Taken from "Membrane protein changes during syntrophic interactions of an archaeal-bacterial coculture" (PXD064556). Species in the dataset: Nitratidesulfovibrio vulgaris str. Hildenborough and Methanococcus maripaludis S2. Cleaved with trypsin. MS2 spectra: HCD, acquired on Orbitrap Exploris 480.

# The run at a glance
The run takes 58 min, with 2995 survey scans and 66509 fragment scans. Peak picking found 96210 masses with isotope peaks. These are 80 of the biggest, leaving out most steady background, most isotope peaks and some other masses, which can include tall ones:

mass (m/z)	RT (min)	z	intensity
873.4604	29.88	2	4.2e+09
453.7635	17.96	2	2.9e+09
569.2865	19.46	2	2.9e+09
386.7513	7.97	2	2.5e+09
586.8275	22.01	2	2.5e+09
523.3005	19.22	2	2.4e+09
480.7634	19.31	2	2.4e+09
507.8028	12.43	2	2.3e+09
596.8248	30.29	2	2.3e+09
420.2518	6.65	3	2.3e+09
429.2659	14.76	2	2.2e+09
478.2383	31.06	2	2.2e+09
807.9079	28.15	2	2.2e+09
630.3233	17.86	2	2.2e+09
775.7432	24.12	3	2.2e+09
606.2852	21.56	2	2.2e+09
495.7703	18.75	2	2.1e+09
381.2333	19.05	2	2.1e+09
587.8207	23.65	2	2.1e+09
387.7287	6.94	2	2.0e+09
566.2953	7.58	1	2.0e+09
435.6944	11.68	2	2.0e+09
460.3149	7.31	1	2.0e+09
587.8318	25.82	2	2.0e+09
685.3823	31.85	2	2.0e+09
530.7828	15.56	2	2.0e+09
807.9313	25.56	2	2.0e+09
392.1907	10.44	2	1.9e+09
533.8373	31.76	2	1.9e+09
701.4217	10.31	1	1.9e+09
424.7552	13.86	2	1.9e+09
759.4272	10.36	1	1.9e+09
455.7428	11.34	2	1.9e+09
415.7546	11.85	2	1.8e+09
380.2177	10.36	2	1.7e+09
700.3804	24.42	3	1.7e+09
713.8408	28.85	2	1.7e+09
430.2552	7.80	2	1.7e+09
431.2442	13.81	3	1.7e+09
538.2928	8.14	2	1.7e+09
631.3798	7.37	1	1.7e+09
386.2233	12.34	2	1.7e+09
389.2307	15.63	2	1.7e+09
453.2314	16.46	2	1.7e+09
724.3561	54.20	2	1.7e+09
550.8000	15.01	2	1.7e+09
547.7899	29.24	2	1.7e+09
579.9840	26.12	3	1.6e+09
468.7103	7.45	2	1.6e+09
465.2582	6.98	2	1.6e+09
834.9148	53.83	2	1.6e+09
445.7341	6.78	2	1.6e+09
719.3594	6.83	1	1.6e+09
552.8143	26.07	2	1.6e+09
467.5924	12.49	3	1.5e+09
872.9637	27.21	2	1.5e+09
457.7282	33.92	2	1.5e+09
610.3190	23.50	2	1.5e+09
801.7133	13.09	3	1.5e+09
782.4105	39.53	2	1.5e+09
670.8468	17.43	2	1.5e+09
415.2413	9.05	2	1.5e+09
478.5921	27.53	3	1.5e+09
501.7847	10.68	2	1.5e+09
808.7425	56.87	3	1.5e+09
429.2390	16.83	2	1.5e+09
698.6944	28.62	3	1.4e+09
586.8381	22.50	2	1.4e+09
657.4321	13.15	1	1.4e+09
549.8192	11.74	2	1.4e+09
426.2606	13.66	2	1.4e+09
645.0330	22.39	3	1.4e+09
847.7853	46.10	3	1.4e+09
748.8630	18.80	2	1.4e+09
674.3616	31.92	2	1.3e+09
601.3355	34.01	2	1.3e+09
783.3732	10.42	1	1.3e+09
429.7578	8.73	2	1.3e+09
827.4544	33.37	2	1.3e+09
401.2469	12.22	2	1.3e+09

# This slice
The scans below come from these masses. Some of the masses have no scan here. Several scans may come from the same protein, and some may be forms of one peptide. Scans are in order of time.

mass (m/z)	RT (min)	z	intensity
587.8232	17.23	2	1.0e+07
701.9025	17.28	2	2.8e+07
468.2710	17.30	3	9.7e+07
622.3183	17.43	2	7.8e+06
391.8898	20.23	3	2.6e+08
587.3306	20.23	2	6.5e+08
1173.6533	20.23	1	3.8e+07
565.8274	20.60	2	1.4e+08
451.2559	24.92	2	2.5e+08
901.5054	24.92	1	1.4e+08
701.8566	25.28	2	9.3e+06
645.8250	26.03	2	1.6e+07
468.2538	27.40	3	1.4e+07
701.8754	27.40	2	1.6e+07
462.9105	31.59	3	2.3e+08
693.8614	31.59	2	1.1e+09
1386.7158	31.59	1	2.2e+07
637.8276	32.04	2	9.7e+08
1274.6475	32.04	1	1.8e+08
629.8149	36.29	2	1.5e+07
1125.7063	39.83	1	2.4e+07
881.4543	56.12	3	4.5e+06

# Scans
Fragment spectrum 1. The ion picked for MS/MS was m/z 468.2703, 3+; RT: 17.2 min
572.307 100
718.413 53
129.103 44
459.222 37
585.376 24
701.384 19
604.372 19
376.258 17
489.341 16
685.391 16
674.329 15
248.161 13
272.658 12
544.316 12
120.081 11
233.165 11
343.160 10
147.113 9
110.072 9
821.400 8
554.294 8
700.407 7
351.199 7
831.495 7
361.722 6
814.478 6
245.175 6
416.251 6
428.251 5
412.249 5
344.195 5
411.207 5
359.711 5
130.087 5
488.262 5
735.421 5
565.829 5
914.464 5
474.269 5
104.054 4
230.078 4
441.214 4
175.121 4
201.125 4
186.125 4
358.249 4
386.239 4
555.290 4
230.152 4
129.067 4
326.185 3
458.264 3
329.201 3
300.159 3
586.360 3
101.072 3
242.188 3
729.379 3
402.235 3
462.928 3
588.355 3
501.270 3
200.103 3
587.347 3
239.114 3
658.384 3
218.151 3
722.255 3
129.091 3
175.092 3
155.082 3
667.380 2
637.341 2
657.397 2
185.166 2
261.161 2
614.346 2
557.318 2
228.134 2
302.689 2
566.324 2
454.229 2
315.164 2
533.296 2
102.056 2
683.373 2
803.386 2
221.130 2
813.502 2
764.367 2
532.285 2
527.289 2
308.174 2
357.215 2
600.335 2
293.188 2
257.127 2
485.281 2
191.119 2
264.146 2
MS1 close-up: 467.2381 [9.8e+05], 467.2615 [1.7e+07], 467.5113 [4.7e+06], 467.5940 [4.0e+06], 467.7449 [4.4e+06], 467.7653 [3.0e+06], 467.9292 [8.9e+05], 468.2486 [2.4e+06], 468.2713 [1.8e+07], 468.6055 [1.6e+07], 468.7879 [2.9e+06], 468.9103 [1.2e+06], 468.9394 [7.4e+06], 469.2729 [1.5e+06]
Call: SGKADILNDIKTK (prob. 99%)
Peak annotations:
- 129.103: y1-H2O
- 130.087: y1-NH3
- 147.113: y1
- 186.125: internal GK
- 228.134: internal LN
- 230.078: internal ND
- 230.152: y2-H2O
- 242.188: internal IK
- 245.175: y4++
- 248.161: y2
- 300.159: internal ADI
- 302.689: y5++
- 326.185: b4-H2O
- 343.160: internal LND
- 344.195: b4
- 351.199: y6-NH3++
- 357.215: internal DIK
- 358.249: y3-H2O
- 359.711: y6++
- 376.258: y3
- 416.251: y7++
- 428.251: internal KADI
- 441.214: b5-H2O
- 458.264: internal DIKT
- 459.222: b5
- 489.341: y4
- 554.294: b6-H2O
- 557.318: y10-NH3++
- 565.829: y10++
- 572.307: b6
- 586.360: y5-H2O
- 587.347: y5-NH3
- 604.372: y5
- 657.397: a7
- 658.384: y12++
- 667.380: b7-H2O
- 685.391: b7
- 700.407: y6-H2O
- 701.384: y6-NH3
- 718.413: y6
- 814.478: y7-NH3
- 831.495: y7
- 914.464: b9

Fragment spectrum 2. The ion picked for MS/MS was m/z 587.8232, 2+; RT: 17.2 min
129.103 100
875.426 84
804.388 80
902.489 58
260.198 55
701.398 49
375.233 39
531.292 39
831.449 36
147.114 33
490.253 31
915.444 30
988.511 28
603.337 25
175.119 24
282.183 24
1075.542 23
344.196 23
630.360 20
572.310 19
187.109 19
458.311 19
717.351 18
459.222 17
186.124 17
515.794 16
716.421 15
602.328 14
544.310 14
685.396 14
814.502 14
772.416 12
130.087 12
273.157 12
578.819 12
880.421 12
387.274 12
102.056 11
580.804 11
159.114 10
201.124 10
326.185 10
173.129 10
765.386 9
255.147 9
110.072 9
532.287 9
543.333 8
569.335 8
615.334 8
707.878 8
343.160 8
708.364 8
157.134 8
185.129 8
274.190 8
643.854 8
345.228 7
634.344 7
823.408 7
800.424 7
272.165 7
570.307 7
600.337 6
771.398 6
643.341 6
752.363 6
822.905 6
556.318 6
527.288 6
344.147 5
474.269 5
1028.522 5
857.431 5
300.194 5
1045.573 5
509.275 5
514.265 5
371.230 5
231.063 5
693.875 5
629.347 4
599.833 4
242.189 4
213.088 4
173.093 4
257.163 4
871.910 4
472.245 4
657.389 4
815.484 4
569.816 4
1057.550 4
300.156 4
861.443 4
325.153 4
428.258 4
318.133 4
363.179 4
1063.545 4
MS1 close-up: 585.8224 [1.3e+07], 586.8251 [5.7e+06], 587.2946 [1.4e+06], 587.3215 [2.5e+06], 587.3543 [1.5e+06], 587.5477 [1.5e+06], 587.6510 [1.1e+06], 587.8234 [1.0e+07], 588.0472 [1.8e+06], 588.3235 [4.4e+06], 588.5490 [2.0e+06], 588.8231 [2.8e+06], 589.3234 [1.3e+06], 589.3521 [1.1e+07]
Against scan 1, the neutral mass is about 228.16 Da lighter. Shared peaks include that scan's b4, b5, b6, b7 and y1. Moved by the same mass, divided by the ion's charge: scan 1's y6 to 490.253 (y4 here), y7 to 603.337 (y5 here), y12++ to 544.310 (y10++ here).
Call: SGKADILN[Deamidated]DIK (prob. 99%)
Peak annotations:
- 129.103: y1-H2O
- 130.087: y1-NH3
- 147.114: y1
- 242.189: y2-H2O
- 255.147: b3-H2O
- 257.163: internal GKA
- 260.198: y2
- 273.157: b3
- 300.156: internal ADI
- 326.185: b4-H2O
- 344.147: internal LN[Deamidated]D
- 344.196: b4
- 459.222: b5
- 472.245: y4-H2O
- 490.253: y4
- 515.794: y9++
- 544.310: y10++
- 572.310: b6
- 578.819: p-H2O++
- 603.337: y5
- 685.396: b7
- 716.421: y6
- 800.424: b8
- 831.449: y7
- 902.489: y8
- 915.444: b9
- 1028.522: b10

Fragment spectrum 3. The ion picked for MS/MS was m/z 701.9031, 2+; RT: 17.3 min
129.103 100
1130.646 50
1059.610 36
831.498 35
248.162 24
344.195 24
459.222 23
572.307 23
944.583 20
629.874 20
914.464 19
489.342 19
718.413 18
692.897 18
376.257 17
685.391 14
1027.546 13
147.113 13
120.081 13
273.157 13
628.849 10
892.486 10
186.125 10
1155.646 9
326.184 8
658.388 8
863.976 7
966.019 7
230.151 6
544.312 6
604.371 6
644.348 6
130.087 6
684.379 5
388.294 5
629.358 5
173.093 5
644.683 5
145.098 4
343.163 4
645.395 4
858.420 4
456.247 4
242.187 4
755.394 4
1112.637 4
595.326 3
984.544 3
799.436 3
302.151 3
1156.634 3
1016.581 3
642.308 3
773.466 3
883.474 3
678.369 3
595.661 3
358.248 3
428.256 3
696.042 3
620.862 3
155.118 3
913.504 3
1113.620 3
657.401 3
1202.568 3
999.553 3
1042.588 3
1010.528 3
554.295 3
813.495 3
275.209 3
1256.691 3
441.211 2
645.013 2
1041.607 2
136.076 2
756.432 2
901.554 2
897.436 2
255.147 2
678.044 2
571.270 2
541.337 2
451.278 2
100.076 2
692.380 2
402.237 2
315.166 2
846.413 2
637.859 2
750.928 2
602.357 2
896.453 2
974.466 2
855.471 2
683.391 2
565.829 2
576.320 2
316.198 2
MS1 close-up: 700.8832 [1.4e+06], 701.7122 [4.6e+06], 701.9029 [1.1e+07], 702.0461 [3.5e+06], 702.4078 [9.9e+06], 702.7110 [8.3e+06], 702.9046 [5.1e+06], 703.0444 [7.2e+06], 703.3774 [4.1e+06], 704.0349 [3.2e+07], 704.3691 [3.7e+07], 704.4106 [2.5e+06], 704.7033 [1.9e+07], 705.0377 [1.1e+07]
Same neutral mass as scan 1, at another charge and at about the same time. The peaks in common include scan 1's y2, y3, y4, y5, y6, y7, y10++ and y12++.
Call: SGKADILNDIKTK (prob. 99%)
Peak annotations:
- 129.103: y1-H2O
- 130.087: y1-NH3
- 147.113: y1
- 186.125: internal GK
- 230.151: y2-H2O
- 242.187: internal IK
- 248.162: y2
- 255.147: b3-H2O
- 273.157: b3
- 315.166: internal KAD
- 316.198: a4
- 326.184: b4-H2O
- 343.163: internal LND
- 344.195: b4
- 358.248: y3-H2O
- 376.257: y3
- 428.256: internal KADI
- 441.211: b5-H2O
- 456.247: internal DILN
- 459.222: b5
- 489.342: y4
- 544.312: a6
- 554.295: b6-H2O
- 565.829: y10++
- 572.307: b6
- 604.371: y5
- 628.849: b12++
- 629.874: y11++
- 657.401: a7
- 658.388: y12++
- 685.391: b7
- 692.897: p-H2O++
- 718.413: y6
- 799.436: b8
- 813.495: y7-H2O
- 831.498: y7
- 896.453: b9-H2O
- 897.436: b9-NH3
- 914.464: b9
- 944.583: y8
- 999.553: a10
- 1010.528: b10-NH3
- 1027.546: b10
- 1041.607: y9-H2O
- 1042.588: y9-NH3
- 1059.610: y9
- 1112.637: y10-H2O
- 1113.620: y10-NH3
- 1130.646: y10
- 1155.646: b11
- 1256.691: b12
Probable second peptide in the scan: ATFGPEKDQLDKQAADLKK (3+), giving b2 173.093, y2 275.209, y3 388.294, y6 645.395, y8 901.554, b9 974.466, y9 1016.581, b11 1202.568

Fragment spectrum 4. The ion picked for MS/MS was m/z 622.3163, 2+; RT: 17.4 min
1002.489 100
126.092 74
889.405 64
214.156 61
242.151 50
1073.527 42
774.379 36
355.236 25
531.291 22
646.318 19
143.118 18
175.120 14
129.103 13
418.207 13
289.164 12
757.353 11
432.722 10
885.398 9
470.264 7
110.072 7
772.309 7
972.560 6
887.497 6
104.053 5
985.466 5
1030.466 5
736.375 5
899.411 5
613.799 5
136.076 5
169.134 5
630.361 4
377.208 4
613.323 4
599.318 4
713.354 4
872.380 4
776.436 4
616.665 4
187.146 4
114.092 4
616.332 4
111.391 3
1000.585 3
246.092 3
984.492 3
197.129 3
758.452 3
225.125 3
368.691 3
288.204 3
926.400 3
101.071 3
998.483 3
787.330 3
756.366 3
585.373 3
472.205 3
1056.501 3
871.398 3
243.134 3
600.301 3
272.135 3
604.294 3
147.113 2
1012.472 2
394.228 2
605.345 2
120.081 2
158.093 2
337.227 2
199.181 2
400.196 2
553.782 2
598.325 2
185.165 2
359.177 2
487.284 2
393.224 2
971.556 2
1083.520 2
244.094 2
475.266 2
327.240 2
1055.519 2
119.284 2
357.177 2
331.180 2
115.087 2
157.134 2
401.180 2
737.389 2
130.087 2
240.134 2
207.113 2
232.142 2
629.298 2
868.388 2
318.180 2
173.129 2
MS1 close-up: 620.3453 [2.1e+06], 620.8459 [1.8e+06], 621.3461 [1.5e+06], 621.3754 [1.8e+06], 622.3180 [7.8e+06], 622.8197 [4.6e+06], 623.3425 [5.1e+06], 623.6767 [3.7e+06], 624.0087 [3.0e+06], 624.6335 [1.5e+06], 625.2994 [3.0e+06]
Call: K[Acetyl]ALDQDIENR (prob. 90%)
Peak annotations:
- 101.071: immonium Q
- 126.092: immonium K(ac)-NH3
- 143.118: a1
- 158.093: y1-NH3
- 175.120: y1
- 214.156: a2
- 225.125: b2-NH3
- 242.151: b2
- 243.134: internal IE
- 244.094: internal DQ
- 272.135: y2-NH3
- 289.164: y2
- 327.240: a3
- 337.227: b3-H2O
- 355.236: b3
- 357.177: b6++
- 400.196: y3-H2O
- 401.180: y3-NH3
- 418.207: y3
- 470.264: b4
- 472.205: internal LDQD
- 531.291: y4
- 598.325: b5
- 629.298: y5-NH3
- 646.318: y5
- 713.354: b6
- 756.366: y6-H2O
- 757.353: y6-NH3
- 774.379: y6
- 871.398: y7-H2O
- 872.380: y7-NH3
- 889.405: y7
- 985.466: y8-NH3
- 1002.489: y8
- 1055.519: y9-H2O
- 1056.501: y9-NH3
- 1073.527: y9
Probable second peptide in the scan: RLEAEHQIEKVGGELR (3+), giving y2 288.204, b5 599.318, y6 630.361, b6 736.375, y7 758.452, y8 887.497, y9 1000.585

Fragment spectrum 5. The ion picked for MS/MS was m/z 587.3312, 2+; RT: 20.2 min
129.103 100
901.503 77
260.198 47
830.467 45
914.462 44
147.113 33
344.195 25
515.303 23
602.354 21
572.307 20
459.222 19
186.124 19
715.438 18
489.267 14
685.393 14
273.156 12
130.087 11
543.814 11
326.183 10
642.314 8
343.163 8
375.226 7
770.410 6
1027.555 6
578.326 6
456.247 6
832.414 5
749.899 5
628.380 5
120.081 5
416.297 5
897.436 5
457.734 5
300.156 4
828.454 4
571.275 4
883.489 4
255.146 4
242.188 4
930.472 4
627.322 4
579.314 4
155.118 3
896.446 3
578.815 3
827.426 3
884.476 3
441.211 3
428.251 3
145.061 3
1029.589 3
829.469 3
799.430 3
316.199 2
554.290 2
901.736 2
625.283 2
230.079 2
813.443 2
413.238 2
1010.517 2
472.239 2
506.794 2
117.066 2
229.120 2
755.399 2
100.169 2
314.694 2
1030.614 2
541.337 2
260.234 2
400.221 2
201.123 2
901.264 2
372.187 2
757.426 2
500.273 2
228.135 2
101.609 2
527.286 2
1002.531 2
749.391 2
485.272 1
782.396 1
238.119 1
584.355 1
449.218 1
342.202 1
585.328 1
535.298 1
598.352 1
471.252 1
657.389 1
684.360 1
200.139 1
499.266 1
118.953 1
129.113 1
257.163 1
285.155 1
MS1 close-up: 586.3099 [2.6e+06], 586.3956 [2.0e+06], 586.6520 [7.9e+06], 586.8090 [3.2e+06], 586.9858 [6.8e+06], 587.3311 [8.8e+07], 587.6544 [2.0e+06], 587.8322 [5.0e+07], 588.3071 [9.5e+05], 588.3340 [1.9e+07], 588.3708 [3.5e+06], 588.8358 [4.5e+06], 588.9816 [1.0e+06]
Relative to scan 2, this peptide measures about 0.98 Da lighter. Shared peaks include scan 2's b3, b4, b5, b6, b7, y1 and y2. Moved by the same mass: scan 2's b8 to 799.430, b9 to 914.462, b10 to 1027.555, y4 to 489.267, y5 to 602.354.
Call: SGKADILNDIK (prob. 99%)
Peak annotations:
- 117.066: a2
- 129.103: y1-H2O
- 130.087: y1-NH3
- 145.061: b2
- 147.113: y1
- 186.124: internal GK
- 200.139: internal KA
- 201.123: internal DI-CO
- 228.135: internal LN
- 229.120: internal DI
- 230.079: internal ND
- 242.188: y2-H2O
- 255.146: b3-H2O
- 257.163: internal GKA
- 260.198: y2
- 273.156: b3
- 300.156: internal ADI
- 316.199: a4
- 326.183: b4-H2O
- 342.202: internal DIL
- 343.163: internal LND
- 344.195: b4
- 372.187: internal GKAD
- 375.226: y3
- 400.221: b8++
- 413.238: internal ADIL
- 428.251: internal KADI
- 441.211: b5-H2O
- 449.218: b9-NH3++
- 456.247: internal DILN
- 457.734: b9++
- 459.222: b5
- 472.239: y4-NH3
- 489.267: y4
- 506.794: y9-NH3++
- 515.303: y9++
- 535.298: y10-NH3++
- 543.814: y10++
- 572.307: b6
- 578.326: p-H2O++
- 578.815: p-NH3++
- 579.314: p-NH3++ isotope
- 585.328: y5-NH3
- 602.354: y5
- 685.393: b7
- 715.438: y6
- 799.430: b8
- 813.443: y7-NH3
- 830.467: y7
- 883.489: y8-H2O
- 884.476: y8-NH3
- 896.446: b9-H2O
- 897.436: b9-NH3
- 901.503: y8
- 914.462: b9
- 1010.517: b10-NH3
- 1027.555: b10
Probable second peptide in the scan: NRIDQFGVAEPDIRK (3+), giving y3 416.297, b4 499.266, b5 627.322, y5 628.380, y6 757.426

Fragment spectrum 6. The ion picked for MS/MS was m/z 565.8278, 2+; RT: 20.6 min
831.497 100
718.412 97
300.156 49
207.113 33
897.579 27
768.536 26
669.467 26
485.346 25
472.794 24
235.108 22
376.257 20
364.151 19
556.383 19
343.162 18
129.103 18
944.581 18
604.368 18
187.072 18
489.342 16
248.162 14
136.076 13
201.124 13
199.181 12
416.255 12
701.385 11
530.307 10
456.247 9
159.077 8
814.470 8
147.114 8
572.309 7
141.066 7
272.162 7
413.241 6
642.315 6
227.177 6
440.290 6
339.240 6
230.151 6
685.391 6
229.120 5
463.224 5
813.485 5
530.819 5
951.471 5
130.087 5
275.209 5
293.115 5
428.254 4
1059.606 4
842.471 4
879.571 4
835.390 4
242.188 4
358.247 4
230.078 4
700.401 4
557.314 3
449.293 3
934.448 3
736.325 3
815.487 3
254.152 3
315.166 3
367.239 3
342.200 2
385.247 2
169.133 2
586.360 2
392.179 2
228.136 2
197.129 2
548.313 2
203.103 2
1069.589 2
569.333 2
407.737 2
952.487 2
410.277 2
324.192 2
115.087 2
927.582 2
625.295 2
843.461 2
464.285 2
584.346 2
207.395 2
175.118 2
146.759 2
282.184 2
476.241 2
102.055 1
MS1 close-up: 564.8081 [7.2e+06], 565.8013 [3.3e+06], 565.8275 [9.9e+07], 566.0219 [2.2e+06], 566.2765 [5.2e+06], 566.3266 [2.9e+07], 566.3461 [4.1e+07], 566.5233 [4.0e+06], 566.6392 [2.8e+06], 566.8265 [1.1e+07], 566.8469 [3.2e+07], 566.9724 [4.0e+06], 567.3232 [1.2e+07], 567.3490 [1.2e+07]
Compared with scan 1, the neutral mass is about 272.15 Da lighter. Recurring here: that scan's y1, y2, y3, y4, y5, y6, y7 and y7++. Shifted by that mass: that scan's b5 to 187.072 (b2 here), b6 to 300.156 (b3 here), b7 to 413.241 (b4 here), b9 to 642.315 (b6 here).
Call: ADILNDIKTK (prob. 99%)
Peak annotations:
- 129.103: y1-H2O
- 130.087: y1-NH3
- 147.114: y1
- 159.077: a2
- 187.072: b2
- 199.181: internal IL-CO
- 201.124: internal DI-CO
- 227.177: internal IL
- 228.136: internal LN
- 229.120: internal DI
- 230.078: internal ND
- 230.151: y2-H2O
- 242.188: internal IK
- 248.162: y2
- 272.162: a3
- 300.156: b3
- 343.162: internal LND
- 358.247: y3-H2O
- 376.257: y3
- 385.247: a4
- 407.737: y7-NH3++
- 413.241: b4
- 416.255: y7++
- 456.247: internal DILN
- 464.285: y8-NH3++
- 472.794: y8++
- 489.342: y4
- 530.307: y9++
- 557.314: p-NH3++
- 586.360: y5-H2O
- 604.368: y5
- 642.315: b6
- 700.401: y6-H2O
- 701.385: y6-NH3
- 718.412: y6
- 813.485: y7-H2O
- 814.470: y7-NH3
- 831.497: y7
- 944.581: y8
- 1059.606: y9
Probable second peptide in the scan: AYEVLAPLKK (2+), giving b2 235.108, y2 275.209, b3 364.151, b4 463.224, y4 485.346, y5 556.383, y6 669.467, y7 768.536, y8 897.579

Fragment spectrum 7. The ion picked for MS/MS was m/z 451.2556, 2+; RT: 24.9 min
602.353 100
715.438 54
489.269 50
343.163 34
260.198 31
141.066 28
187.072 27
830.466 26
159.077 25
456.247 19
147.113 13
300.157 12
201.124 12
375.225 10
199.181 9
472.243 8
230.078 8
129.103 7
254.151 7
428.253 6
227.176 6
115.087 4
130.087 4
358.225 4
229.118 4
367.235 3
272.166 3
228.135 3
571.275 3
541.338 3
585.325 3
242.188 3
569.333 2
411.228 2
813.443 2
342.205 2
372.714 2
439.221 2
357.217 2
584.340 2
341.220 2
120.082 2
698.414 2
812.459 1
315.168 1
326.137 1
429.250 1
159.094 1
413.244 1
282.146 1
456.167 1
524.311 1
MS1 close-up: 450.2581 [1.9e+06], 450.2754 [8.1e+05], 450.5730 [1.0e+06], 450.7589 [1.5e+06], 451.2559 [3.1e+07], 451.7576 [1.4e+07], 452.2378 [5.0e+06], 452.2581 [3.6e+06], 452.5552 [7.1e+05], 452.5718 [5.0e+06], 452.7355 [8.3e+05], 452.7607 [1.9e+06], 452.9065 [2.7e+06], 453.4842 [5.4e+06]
Compared with scan 6, the neutral mass is about 229.14 Da lighter. The peaks in common include scan 6's b2, b3, b4 and y1. Moved by the same mass: that scan's y4 to 260.198 (y2 here), y5 to 375.225 (y3 here), y6 to 489.269 (y4 here), y7 to 602.353 (y5 here), y8 to 715.438 (y6 here).
Call: ADILNDIK (prob. 99%)
Peak annotations:
- 129.103: y1-H2O
- 130.087: y1-NH3
- 147.113: y1
- 159.077: a2
- 187.072: b2
- 199.181: internal IL-CO
- 201.124: internal DI-CO
- 227.176: internal IL
- 228.135: internal LN
- 229.118: internal DI
- 230.078: internal ND
- 242.188: y2-H2O
- 260.198: y2
- 282.146: b3-H2O
- 300.157: b3
- 341.220: internal ILN
- 342.205: internal DIL
- 343.163: internal LND
- 357.217: y3-H2O
- 358.225: y6++
- 375.225: y3
- 413.244: b4
- 456.247: internal DILN
- 472.243: y4-NH3
- 489.269: y4
- 584.340: y5-H2O
- 585.325: y5-NH3
- 602.353: y5
- 698.414: y6-NH3
- 715.438: y6
- 812.459: y7-H2O
- 813.443: y7-NH3
- 830.466: y7

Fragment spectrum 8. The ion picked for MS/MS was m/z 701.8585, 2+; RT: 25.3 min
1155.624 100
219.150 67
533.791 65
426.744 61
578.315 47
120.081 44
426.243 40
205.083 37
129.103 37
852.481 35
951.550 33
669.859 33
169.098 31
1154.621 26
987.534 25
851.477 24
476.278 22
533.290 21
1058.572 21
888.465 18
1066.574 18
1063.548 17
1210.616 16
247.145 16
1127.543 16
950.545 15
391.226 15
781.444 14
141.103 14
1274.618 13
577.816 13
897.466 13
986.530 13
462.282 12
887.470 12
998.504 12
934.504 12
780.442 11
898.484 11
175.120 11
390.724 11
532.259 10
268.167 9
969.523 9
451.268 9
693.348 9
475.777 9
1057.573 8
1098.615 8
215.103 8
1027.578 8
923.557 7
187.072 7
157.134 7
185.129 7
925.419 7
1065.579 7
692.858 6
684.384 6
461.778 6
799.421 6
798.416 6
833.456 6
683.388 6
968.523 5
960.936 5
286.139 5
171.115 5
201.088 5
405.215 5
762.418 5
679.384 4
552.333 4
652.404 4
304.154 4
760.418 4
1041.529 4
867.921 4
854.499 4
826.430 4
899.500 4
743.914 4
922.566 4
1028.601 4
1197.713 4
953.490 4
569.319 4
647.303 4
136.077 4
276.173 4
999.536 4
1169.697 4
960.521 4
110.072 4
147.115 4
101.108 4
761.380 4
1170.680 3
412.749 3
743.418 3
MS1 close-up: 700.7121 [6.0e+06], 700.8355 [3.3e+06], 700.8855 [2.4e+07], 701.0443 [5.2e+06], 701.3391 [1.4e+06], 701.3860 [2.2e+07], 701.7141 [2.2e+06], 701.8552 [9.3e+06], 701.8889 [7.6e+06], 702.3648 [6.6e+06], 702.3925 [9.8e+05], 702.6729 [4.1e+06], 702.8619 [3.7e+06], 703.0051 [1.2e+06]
Call: KFETAM[Oxidation]LDYLR (prob. 90%)
Peak annotations:
- 101.108: a1
- 120.081: immonium F
- 136.077: immonium Y
- 175.120: y1
- 276.173: b2
- 405.215: b3
- 451.268: y3
- 669.859: p-CH4SO++
- 679.384: y5
- 692.858: p-H2O++
- 693.348: p-NH3++
- 762.418: y6-CH4SO
- 826.430: y6
- 833.456: y7-CH4SO
- 897.466: y7
- 934.504: y8-CH4SO
- 998.504: y8
- 1063.548: y9-CH4SO
- 1127.543: y9
- 1210.616: y10-CH4SO
- 1274.618: y10
Probable second peptide in the scan: FVPAVQRVEAVDA (2+), giving y2 205.083, b2 247.145, y3 304.154, y8 887.470, y9 986.530, y10 1057.573, y11 1154.621

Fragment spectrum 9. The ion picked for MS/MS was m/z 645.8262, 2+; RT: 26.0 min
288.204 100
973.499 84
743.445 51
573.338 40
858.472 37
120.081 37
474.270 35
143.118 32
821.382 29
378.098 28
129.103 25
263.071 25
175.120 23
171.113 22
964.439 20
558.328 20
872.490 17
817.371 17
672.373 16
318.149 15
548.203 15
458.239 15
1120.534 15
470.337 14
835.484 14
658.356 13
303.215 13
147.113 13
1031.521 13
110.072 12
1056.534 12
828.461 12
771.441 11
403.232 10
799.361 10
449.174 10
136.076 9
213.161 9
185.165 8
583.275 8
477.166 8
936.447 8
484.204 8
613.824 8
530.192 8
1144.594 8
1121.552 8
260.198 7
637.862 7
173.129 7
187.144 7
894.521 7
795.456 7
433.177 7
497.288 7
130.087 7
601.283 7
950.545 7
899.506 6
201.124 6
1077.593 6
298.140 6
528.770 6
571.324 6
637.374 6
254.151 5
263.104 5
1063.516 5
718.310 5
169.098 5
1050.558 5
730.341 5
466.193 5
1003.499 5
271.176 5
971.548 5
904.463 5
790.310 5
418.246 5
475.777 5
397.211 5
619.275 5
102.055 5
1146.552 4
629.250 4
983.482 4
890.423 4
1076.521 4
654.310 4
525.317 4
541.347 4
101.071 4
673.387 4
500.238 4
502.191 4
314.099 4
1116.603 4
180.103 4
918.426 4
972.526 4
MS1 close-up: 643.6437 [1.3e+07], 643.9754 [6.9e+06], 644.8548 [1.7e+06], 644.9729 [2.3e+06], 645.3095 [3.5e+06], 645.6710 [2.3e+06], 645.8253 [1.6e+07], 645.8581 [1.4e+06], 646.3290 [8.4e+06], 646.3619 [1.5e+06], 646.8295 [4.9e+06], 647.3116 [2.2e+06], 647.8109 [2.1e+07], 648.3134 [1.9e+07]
Call: GLM[Oxidation]DDVAVADIR (prob. 99%)
Peak annotations:
- 143.118: a2
- 171.113: b2
- 175.120: y1
- 254.151: b3-CH4SO
- 263.071: internal M[Oxidation]D
- 271.176: y2-NH3
- 288.204: y2
- 318.149: b3
- 378.098: internal M[Oxidation]DD
- 403.232: y3
- 433.177: b4
- 474.270: y4
- 477.166: internal M[Oxidation]DDV
- 484.204: b5-CH4SO
- 530.192: b5-H2O
- 548.203: b5
- 573.338: y5
- 583.275: b6-CH4SO
- 613.824: p-CH4SO++
- 654.310: b7-CH4SO
- 718.310: b7
- 743.445: y7
- 799.361: b8-H2O
- 817.371: b8
- 858.472: y8
- 973.499: y9
- 1056.534: y10-CH4SO
- 1120.534: y10

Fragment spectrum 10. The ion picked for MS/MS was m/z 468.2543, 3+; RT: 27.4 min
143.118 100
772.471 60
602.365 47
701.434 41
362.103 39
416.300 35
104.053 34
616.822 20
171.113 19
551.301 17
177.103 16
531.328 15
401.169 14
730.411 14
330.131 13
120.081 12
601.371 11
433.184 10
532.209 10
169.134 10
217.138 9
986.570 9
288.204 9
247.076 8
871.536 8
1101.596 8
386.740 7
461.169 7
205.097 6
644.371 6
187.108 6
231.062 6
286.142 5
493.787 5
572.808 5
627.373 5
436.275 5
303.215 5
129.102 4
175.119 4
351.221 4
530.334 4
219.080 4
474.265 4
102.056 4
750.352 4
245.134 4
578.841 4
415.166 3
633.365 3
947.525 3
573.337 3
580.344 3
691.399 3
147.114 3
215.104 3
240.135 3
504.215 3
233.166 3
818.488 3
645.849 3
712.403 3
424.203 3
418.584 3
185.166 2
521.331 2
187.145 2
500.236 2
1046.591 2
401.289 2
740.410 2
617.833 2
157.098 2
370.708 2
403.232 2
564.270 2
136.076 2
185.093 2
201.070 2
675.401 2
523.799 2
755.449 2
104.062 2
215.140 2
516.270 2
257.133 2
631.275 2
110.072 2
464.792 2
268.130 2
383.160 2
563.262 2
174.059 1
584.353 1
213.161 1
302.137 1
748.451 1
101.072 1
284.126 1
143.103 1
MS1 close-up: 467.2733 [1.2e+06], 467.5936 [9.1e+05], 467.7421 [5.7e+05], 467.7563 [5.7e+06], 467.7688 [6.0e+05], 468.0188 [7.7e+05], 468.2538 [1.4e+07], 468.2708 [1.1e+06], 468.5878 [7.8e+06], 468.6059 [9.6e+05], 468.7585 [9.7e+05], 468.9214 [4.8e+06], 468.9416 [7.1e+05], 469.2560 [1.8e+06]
Call: GLMDDVAVADIRK (prob. 99%)
Peak annotations:
- 104.053: immonium M
- 129.102: y1-H2O
- 143.118: a2
- 147.114: y1
- 171.113: b2
- 187.108: internal DV-CO
- 215.104: internal DV
- 217.138: internal LM-CO
- 219.080: internal MD-CO
- 231.062: internal DD
- 245.134: internal LM
- 247.076: internal MD
- 286.142: internal DVA
- 303.215: y2
- 330.131: internal DDV
- 351.221: y6++
- 362.103: internal MDD
- 386.740: y7++
- 401.169: internal DDVA
- 416.300: y3
- 436.275: y8++
- 461.169: internal MDDV
- 493.787: y9++
- 504.215: a5
- 531.328: y4
- 532.209: b5
- 551.301: y10++
- 584.353: y5-H2O
- 602.365: y5
- 616.822: y11++
- 631.275: b6
- 701.434: y6
- 755.449: y7-NH3
- 772.471: y7
- 871.536: y8
- 986.570: y9
- 1101.596: y10
Probable second peptide in the scan: GFEAEILR (2+), giving y1 175.119, b2 205.097, y2 288.204, y3 401.289, y4 530.334, y5 601.371, y6 730.411

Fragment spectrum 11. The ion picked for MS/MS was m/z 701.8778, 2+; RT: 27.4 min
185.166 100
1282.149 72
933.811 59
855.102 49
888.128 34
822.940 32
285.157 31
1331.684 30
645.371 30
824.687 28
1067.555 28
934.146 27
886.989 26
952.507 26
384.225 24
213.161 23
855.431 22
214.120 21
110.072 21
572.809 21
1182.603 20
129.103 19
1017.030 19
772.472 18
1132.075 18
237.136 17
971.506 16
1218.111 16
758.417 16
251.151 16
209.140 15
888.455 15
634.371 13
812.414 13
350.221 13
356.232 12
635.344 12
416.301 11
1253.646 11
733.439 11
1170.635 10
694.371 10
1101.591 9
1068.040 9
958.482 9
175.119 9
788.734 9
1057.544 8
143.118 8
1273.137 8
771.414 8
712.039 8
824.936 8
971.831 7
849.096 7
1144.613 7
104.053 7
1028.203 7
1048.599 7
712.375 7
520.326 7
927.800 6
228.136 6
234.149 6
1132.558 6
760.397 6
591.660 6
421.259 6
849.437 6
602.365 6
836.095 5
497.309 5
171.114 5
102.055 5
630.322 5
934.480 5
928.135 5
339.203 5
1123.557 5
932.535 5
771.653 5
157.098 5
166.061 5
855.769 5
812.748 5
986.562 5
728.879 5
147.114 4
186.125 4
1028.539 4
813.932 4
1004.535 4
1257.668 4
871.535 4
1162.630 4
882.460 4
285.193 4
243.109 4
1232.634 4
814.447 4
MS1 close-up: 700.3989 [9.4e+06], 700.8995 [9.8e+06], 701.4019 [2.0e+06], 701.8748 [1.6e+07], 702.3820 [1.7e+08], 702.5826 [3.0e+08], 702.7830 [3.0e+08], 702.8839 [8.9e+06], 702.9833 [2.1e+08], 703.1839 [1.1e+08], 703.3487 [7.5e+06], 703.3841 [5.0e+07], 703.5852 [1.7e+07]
Same neutral mass as scan 10, at another charge and at about the same time. Shared peaks include scan 10's b2, y1, y3, y5, y7, y8, y9 and y10.
Call: GLMDDVAVADIRK (prob. 90%)
Peak annotations:
- 104.053: immonium M
- 129.103: y1-H2O
- 143.118: a2
- 147.114: y1
- 171.114: b2
- 416.301: y3
- 602.365: y5
- 772.472: y7
- 871.535: y8
- 986.562: y9
- 1101.591: y10
- 1232.634: y11

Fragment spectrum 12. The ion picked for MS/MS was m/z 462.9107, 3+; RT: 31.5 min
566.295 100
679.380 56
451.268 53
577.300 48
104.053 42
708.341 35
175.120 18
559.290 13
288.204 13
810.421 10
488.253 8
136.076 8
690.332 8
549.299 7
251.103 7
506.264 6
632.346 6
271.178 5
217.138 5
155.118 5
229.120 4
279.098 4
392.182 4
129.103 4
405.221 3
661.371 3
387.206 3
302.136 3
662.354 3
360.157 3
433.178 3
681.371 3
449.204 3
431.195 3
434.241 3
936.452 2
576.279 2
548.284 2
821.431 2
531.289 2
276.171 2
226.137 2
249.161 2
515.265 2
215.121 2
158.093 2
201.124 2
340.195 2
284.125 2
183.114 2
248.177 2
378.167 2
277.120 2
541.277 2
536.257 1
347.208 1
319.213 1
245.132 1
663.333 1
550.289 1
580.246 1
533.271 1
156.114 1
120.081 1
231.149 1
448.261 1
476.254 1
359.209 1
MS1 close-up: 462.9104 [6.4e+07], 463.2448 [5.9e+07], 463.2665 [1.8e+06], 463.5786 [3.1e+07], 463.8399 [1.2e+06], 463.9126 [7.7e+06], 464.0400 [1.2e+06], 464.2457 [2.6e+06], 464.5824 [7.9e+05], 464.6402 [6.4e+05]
Compared with scan 8, the neutral mass is about 15.99 Da lighter. The peaks in common include scan 8's b2, y1, y3 and y5. Moved by the same mass: that scan's y6 to 810.421.
Call: KFETAMLDYLR (prob. 99%)
Peak annotations:
- 104.053: immonium M
- 120.081: immonium F
- 136.076: immonium Y
- 158.093: y1-NH3
- 175.120: y1
- 201.124: internal LD-CO
- 217.138: internal ML-CO
- 226.137: y3++
- 229.120: internal LD
- 245.132: internal ML
- 248.177: a2
- 251.103: internal DY-CO
- 271.178: y2-NH3
- 276.171: b2
- 277.120: internal FE
- 279.098: internal DY
- 284.125: internal ETA-H2O
- 288.204: y2
- 302.136: internal ETA
- 340.195: y5++
- 360.157: internal MLD
- 378.167: internal FET
- 387.206: b3-H2O
- 392.182: internal LDY
- 431.195: internal AMLD
- 433.178: internal ETAM
- 434.241: y3-NH3
- 449.204: internal FETA
- 451.268: y3
- 488.253: b4-H2O
- 506.264: b4
- 548.284: y4-H2O
- 559.290: b5-H2O
- 566.295: y4
- 577.300: b5
- 661.371: y5-H2O
- 662.354: y5-NH3
- 679.380: y5
- 690.332: b6-H2O
- 708.341: b6
- 810.421: y6
- 821.431: b7
- 936.452: b8

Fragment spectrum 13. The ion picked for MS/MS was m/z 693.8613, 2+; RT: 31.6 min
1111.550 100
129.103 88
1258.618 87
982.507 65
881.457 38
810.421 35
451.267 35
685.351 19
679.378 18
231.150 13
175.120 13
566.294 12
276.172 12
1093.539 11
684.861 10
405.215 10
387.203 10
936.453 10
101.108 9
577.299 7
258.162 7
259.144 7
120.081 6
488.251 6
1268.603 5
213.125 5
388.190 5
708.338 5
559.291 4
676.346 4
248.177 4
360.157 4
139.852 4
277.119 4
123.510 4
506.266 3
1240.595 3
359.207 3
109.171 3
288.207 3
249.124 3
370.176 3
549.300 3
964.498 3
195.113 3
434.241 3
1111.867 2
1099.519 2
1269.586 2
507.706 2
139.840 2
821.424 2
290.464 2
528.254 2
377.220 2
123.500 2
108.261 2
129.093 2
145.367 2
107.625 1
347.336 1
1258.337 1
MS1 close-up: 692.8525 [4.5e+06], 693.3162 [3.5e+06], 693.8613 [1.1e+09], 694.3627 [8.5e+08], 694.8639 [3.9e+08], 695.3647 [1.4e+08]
The same neutral mass as scan 12, in a different charge state and at about the same time. Shared peaks include that scan's b7, b8, y1, y2, y3, y4, y5 and y6.
Call: KFETAMLDYLR (prob. 99%)
Peak annotations:
- 101.108: a1
- 120.081: immonium F
- 175.120: y1
- 248.177: a2
- 249.124: internal FE-CO
- 258.162: b2-H2O
- 259.144: b2-NH3
- 276.172: b2
- 277.119: internal FE
- 288.207: y2
- 377.220: a3
- 387.203: b3-H2O
- 388.190: b3-NH3
- 405.215: b3
- 434.241: y3-NH3
- 451.267: y3
- 488.251: b4-H2O
- 506.266: b4
- 559.291: b5-H2O
- 566.294: y4
- 577.299: b5
- 679.378: y5
- 684.861: p-H2O++
- 685.351: p-NH3++
- 708.338: b6
- 810.421: y6
- 821.424: b7
- 881.457: y7
- 936.453: b8
- 964.498: y8-H2O
- 982.507: y8
- 1093.539: y9-H2O
- 1099.519: b9
- 1111.550: y9
- 1240.595: y10-H2O
- 1258.618: y10

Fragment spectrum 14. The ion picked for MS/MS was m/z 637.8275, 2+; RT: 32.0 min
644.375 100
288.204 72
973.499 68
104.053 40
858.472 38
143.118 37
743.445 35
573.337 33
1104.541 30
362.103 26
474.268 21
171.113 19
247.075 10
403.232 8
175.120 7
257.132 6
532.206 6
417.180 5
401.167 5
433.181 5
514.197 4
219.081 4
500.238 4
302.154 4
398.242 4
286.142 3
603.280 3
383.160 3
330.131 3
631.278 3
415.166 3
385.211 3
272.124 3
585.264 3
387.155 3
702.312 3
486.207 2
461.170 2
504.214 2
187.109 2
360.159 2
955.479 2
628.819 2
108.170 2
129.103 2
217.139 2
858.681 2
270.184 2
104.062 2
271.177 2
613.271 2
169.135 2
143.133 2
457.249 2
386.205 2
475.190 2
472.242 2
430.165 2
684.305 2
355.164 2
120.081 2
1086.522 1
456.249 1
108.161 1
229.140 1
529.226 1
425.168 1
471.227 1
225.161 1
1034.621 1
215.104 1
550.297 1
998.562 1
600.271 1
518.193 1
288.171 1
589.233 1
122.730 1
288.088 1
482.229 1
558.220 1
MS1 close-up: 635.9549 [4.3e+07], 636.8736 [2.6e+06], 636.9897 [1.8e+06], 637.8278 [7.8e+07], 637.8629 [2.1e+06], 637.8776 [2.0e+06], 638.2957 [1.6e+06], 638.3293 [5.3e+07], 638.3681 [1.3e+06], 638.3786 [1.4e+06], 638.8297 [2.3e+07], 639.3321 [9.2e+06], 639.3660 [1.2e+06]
Against scan 9, this peptide measures about 16.00 Da lighter. Shared peaks include scan 9's y1, y2, y3, y4, y5, y7, y8 and y9. Moved by the same mass: that scan's b3 to 302.154, b4 to 417.180, b5 to 532.206, b7 to 702.312, y10 to 1104.541.
Call: GLMDDVAVADIR (prob. 99%)
Peak annotations:
- 104.053: immonium M
- 143.118: a2
- 171.113: b2
- 175.120: y1
- 187.109: internal DV-CO
- 215.104: internal DV
- 219.081: internal MD-CO
- 247.075: internal MD
- 270.184: internal VAV
- 271.177: y2-NH3
- 286.142: internal DVA
- 288.204: y2
- 302.154: b3
- 330.131: internal DDV
- 360.159: internal LMD
- 362.103: internal MDD
- 385.211: internal DVAV
- 386.205: y3-NH3
- 401.167: internal DDVA
- 403.232: y3
- 417.180: b4
- 461.170: internal MDDV
- 474.268: y4
- 475.190: internal LMDD
- 504.214: a5
- 514.197: b5-H2O
- 532.206: b5
- 573.337: y5
- 603.280: a6
- 613.271: b6-H2O
- 628.819: p-H2O++
- 631.278: b6
- 644.375: y6
- 684.305: b7-H2O
- 702.312: b7
- 743.445: y7
- 858.472: y8
- 955.479: y9-H2O
- 973.499: y9
- 1086.522: y10-H2O
- 1104.541: y10

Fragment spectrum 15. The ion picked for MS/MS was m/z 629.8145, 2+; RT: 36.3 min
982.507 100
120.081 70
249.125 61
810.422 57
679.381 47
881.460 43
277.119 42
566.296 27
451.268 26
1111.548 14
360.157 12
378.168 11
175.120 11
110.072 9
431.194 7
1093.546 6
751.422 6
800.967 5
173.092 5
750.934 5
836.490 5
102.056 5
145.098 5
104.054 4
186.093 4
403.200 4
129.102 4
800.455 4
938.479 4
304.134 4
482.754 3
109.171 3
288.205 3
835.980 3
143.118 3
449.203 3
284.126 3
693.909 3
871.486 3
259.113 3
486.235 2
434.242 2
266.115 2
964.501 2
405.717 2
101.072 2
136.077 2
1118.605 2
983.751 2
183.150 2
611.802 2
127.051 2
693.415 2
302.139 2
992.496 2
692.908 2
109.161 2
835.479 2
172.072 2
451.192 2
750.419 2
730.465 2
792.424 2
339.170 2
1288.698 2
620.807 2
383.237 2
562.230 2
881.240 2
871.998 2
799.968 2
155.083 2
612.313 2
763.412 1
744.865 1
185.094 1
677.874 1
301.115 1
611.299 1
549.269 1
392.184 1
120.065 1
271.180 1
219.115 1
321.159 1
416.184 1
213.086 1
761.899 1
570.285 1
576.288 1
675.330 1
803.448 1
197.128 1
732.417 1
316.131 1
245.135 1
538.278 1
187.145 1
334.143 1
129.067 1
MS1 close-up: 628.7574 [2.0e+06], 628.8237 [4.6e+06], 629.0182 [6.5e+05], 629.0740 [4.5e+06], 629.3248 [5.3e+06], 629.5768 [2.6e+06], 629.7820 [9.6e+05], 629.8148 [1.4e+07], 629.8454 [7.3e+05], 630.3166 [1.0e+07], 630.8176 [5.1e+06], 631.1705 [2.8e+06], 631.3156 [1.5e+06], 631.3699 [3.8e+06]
Against scan 13, the neutral mass is about 128.09 Da lighter. The peaks in common include that scan's y2, y3, y4, y5, y6, y7, y8 and y9. Shifted by that mass: scan 13's b3 to 277.119 (b2 here), b4 to 378.168 (b3 here), b5 to 449.203 (b4 here).
Call: FETAMLDYLR (prob. 99%)
Peak annotations:
- 102.056: immonium E
- 104.054: immonium M
- 120.081: immonium F
- 136.077: immonium Y
- 145.098: internal TA-CO
- 155.083: internal TA-H2O
- 173.092: internal TA
- 175.120: y1
- 245.135: internal ML
- 249.125: a2
- 271.180: y2-NH3
- 277.119: b2
- 284.126: internal ETA-H2O
- 288.205: y2
- 302.139: internal ETA
- 304.134: internal TAM
- 360.157: b3-H2O
- 378.168: b3
- 392.184: internal LDY
- 405.717: y6++
- 431.194: b4-H2O
- 434.242: y3-NH3
- 449.203: b4
- 451.268: y3
- 482.754: y8-H2O++
- 549.269: y4-NH3
- 566.296: y4
- 620.807: p-H2O++
- 679.381: y5
- 810.422: y6
- 881.460: y7
- 964.501: y8-H2O
- 982.507: y8
- 1093.546: y9-H2O
- 1111.548: y9

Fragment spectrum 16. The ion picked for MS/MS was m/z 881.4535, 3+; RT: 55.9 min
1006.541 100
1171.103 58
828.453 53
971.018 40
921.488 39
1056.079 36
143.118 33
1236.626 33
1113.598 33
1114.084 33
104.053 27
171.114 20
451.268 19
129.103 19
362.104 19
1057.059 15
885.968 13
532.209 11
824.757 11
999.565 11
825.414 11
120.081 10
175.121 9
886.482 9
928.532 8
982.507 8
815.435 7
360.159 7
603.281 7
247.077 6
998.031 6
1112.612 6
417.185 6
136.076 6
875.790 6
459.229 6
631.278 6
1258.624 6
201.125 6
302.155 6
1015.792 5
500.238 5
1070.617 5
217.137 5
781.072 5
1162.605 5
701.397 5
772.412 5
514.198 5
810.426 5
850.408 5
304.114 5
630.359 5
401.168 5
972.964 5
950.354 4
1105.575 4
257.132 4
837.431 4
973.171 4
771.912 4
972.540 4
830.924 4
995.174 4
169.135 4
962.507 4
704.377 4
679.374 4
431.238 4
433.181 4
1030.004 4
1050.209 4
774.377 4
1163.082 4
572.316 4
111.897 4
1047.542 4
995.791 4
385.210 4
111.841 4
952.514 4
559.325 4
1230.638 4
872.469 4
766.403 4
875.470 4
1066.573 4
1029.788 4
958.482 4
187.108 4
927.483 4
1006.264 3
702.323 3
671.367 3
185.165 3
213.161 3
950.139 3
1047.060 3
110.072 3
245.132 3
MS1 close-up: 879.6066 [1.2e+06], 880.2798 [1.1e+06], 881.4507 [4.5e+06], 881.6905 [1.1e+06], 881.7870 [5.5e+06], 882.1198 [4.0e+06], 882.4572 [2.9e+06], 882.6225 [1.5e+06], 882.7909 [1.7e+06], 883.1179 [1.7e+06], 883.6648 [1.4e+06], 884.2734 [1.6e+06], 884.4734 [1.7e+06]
Against scan 10, the neutral mass is about 1239.60 Da heavier. Recurring here: scan 10's b2, b5 and b6. Shifted by that mass, divided by the ion's charge: that scan's y6++ to 971.018 (y16++ here), y7++ to 1006.541 (y17++ here), y8++ to 1056.079 (y18++ here), y9++ to 1113.598 (y19++ here), y10++ to 1171.103 (y20++ here).
Call: GLMDDVAVADIRKFETAMLDYLR (prob. 99%)
Peak annotations:
- 104.053: immonium M
- 120.081: immonium F
- 136.076: immonium Y
- 143.118: a2
- 171.114: b2
- 175.121: y1
- 247.077: internal MD
- 302.155: b3
- 360.159: internal LMD
- 362.104: internal MDD
- 385.210: internal DVAV
- 401.168: internal DDVA
- 417.185: b4
- 433.181: internal ETAM
- 451.268: y3
- 514.198: b5-H2O
- 532.209: b5
- 603.281: a6
- 631.278: b6
- 679.374: y5
- 702.323: b7
- 766.403: b14++
- 771.912: y12++
- 772.412: y12++ isotope
- 781.072: y20+++
- 810.426: y6
- 828.453: y13++
- 830.924: b15++
- 885.968: y14++
- 921.488: y15++
- 962.507: y16-NH3++
- 971.018: y16++
- 982.507: y8
- 998.031: y17-NH3++
- 1006.541: y17++
- 1047.060: y18-H2O++
- 1056.079: y18++
- 1113.598: y19++
- 1171.103: y20++
- 1236.626: y21++
- 1258.624: y10
Probable second peptide in the scan: IMNVISDIADQTNLLALNAAIEAAR (3+), giving b2 245.132, y5 559.325, y6 630.359, y7 701.397, y8 815.435, y9 928.532, y10 999.565

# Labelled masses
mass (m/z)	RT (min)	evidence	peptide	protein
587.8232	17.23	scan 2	SGKADILN[Deamidated]DIK	atpA
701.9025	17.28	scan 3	SGKADILNDIKTK	atpA
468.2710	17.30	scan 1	SGKADILNDIKTK	atpA
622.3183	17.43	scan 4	K[Acetyl]ALDQDIENR	atpA
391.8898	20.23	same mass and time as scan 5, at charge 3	SGKADILNDIK	atpA
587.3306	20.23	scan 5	SGKADILNDIK	atpA
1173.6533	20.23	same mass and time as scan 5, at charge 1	SGKADILNDIK	atpA
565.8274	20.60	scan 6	ADILNDIKTK	atpA
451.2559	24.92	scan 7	ADILNDIK	atpA
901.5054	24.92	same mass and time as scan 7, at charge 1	ADILNDIK	atpA
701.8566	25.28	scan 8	KFETAM[Oxidation]LDYLR	atpA
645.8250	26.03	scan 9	GLM[Oxidation]DDVAVADIR	atpA
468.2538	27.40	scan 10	GLMDDVAVADIRK	atpA
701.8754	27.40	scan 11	GLMDDVAVADIRK	atpA
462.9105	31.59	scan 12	KFETAMLDYLR	atpA
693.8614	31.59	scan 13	KFETAMLDYLR	atpA
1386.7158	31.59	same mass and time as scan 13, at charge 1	KFETAMLDYLR	atpA
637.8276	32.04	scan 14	GLMDDVAVADIR	atpA
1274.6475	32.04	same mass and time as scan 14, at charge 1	GLMDDVAVADIR	atpA
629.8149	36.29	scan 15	FETAMLDYLR	atpA
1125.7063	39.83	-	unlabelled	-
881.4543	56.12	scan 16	GLMDDVAVADIRKFETAMLDYLR	atpA

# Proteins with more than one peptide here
- Scans 1, 2, 3, 4, 5, 6, 7, 8, 9, 10, 11, 12, 13, 14, 15 and 16: 10 peptides of ATP synthase subunit alpha (atpA, Q72E02, Nitratidesulfovibrio vulgaris). These scans cover residues 443-488 of its 502 residues.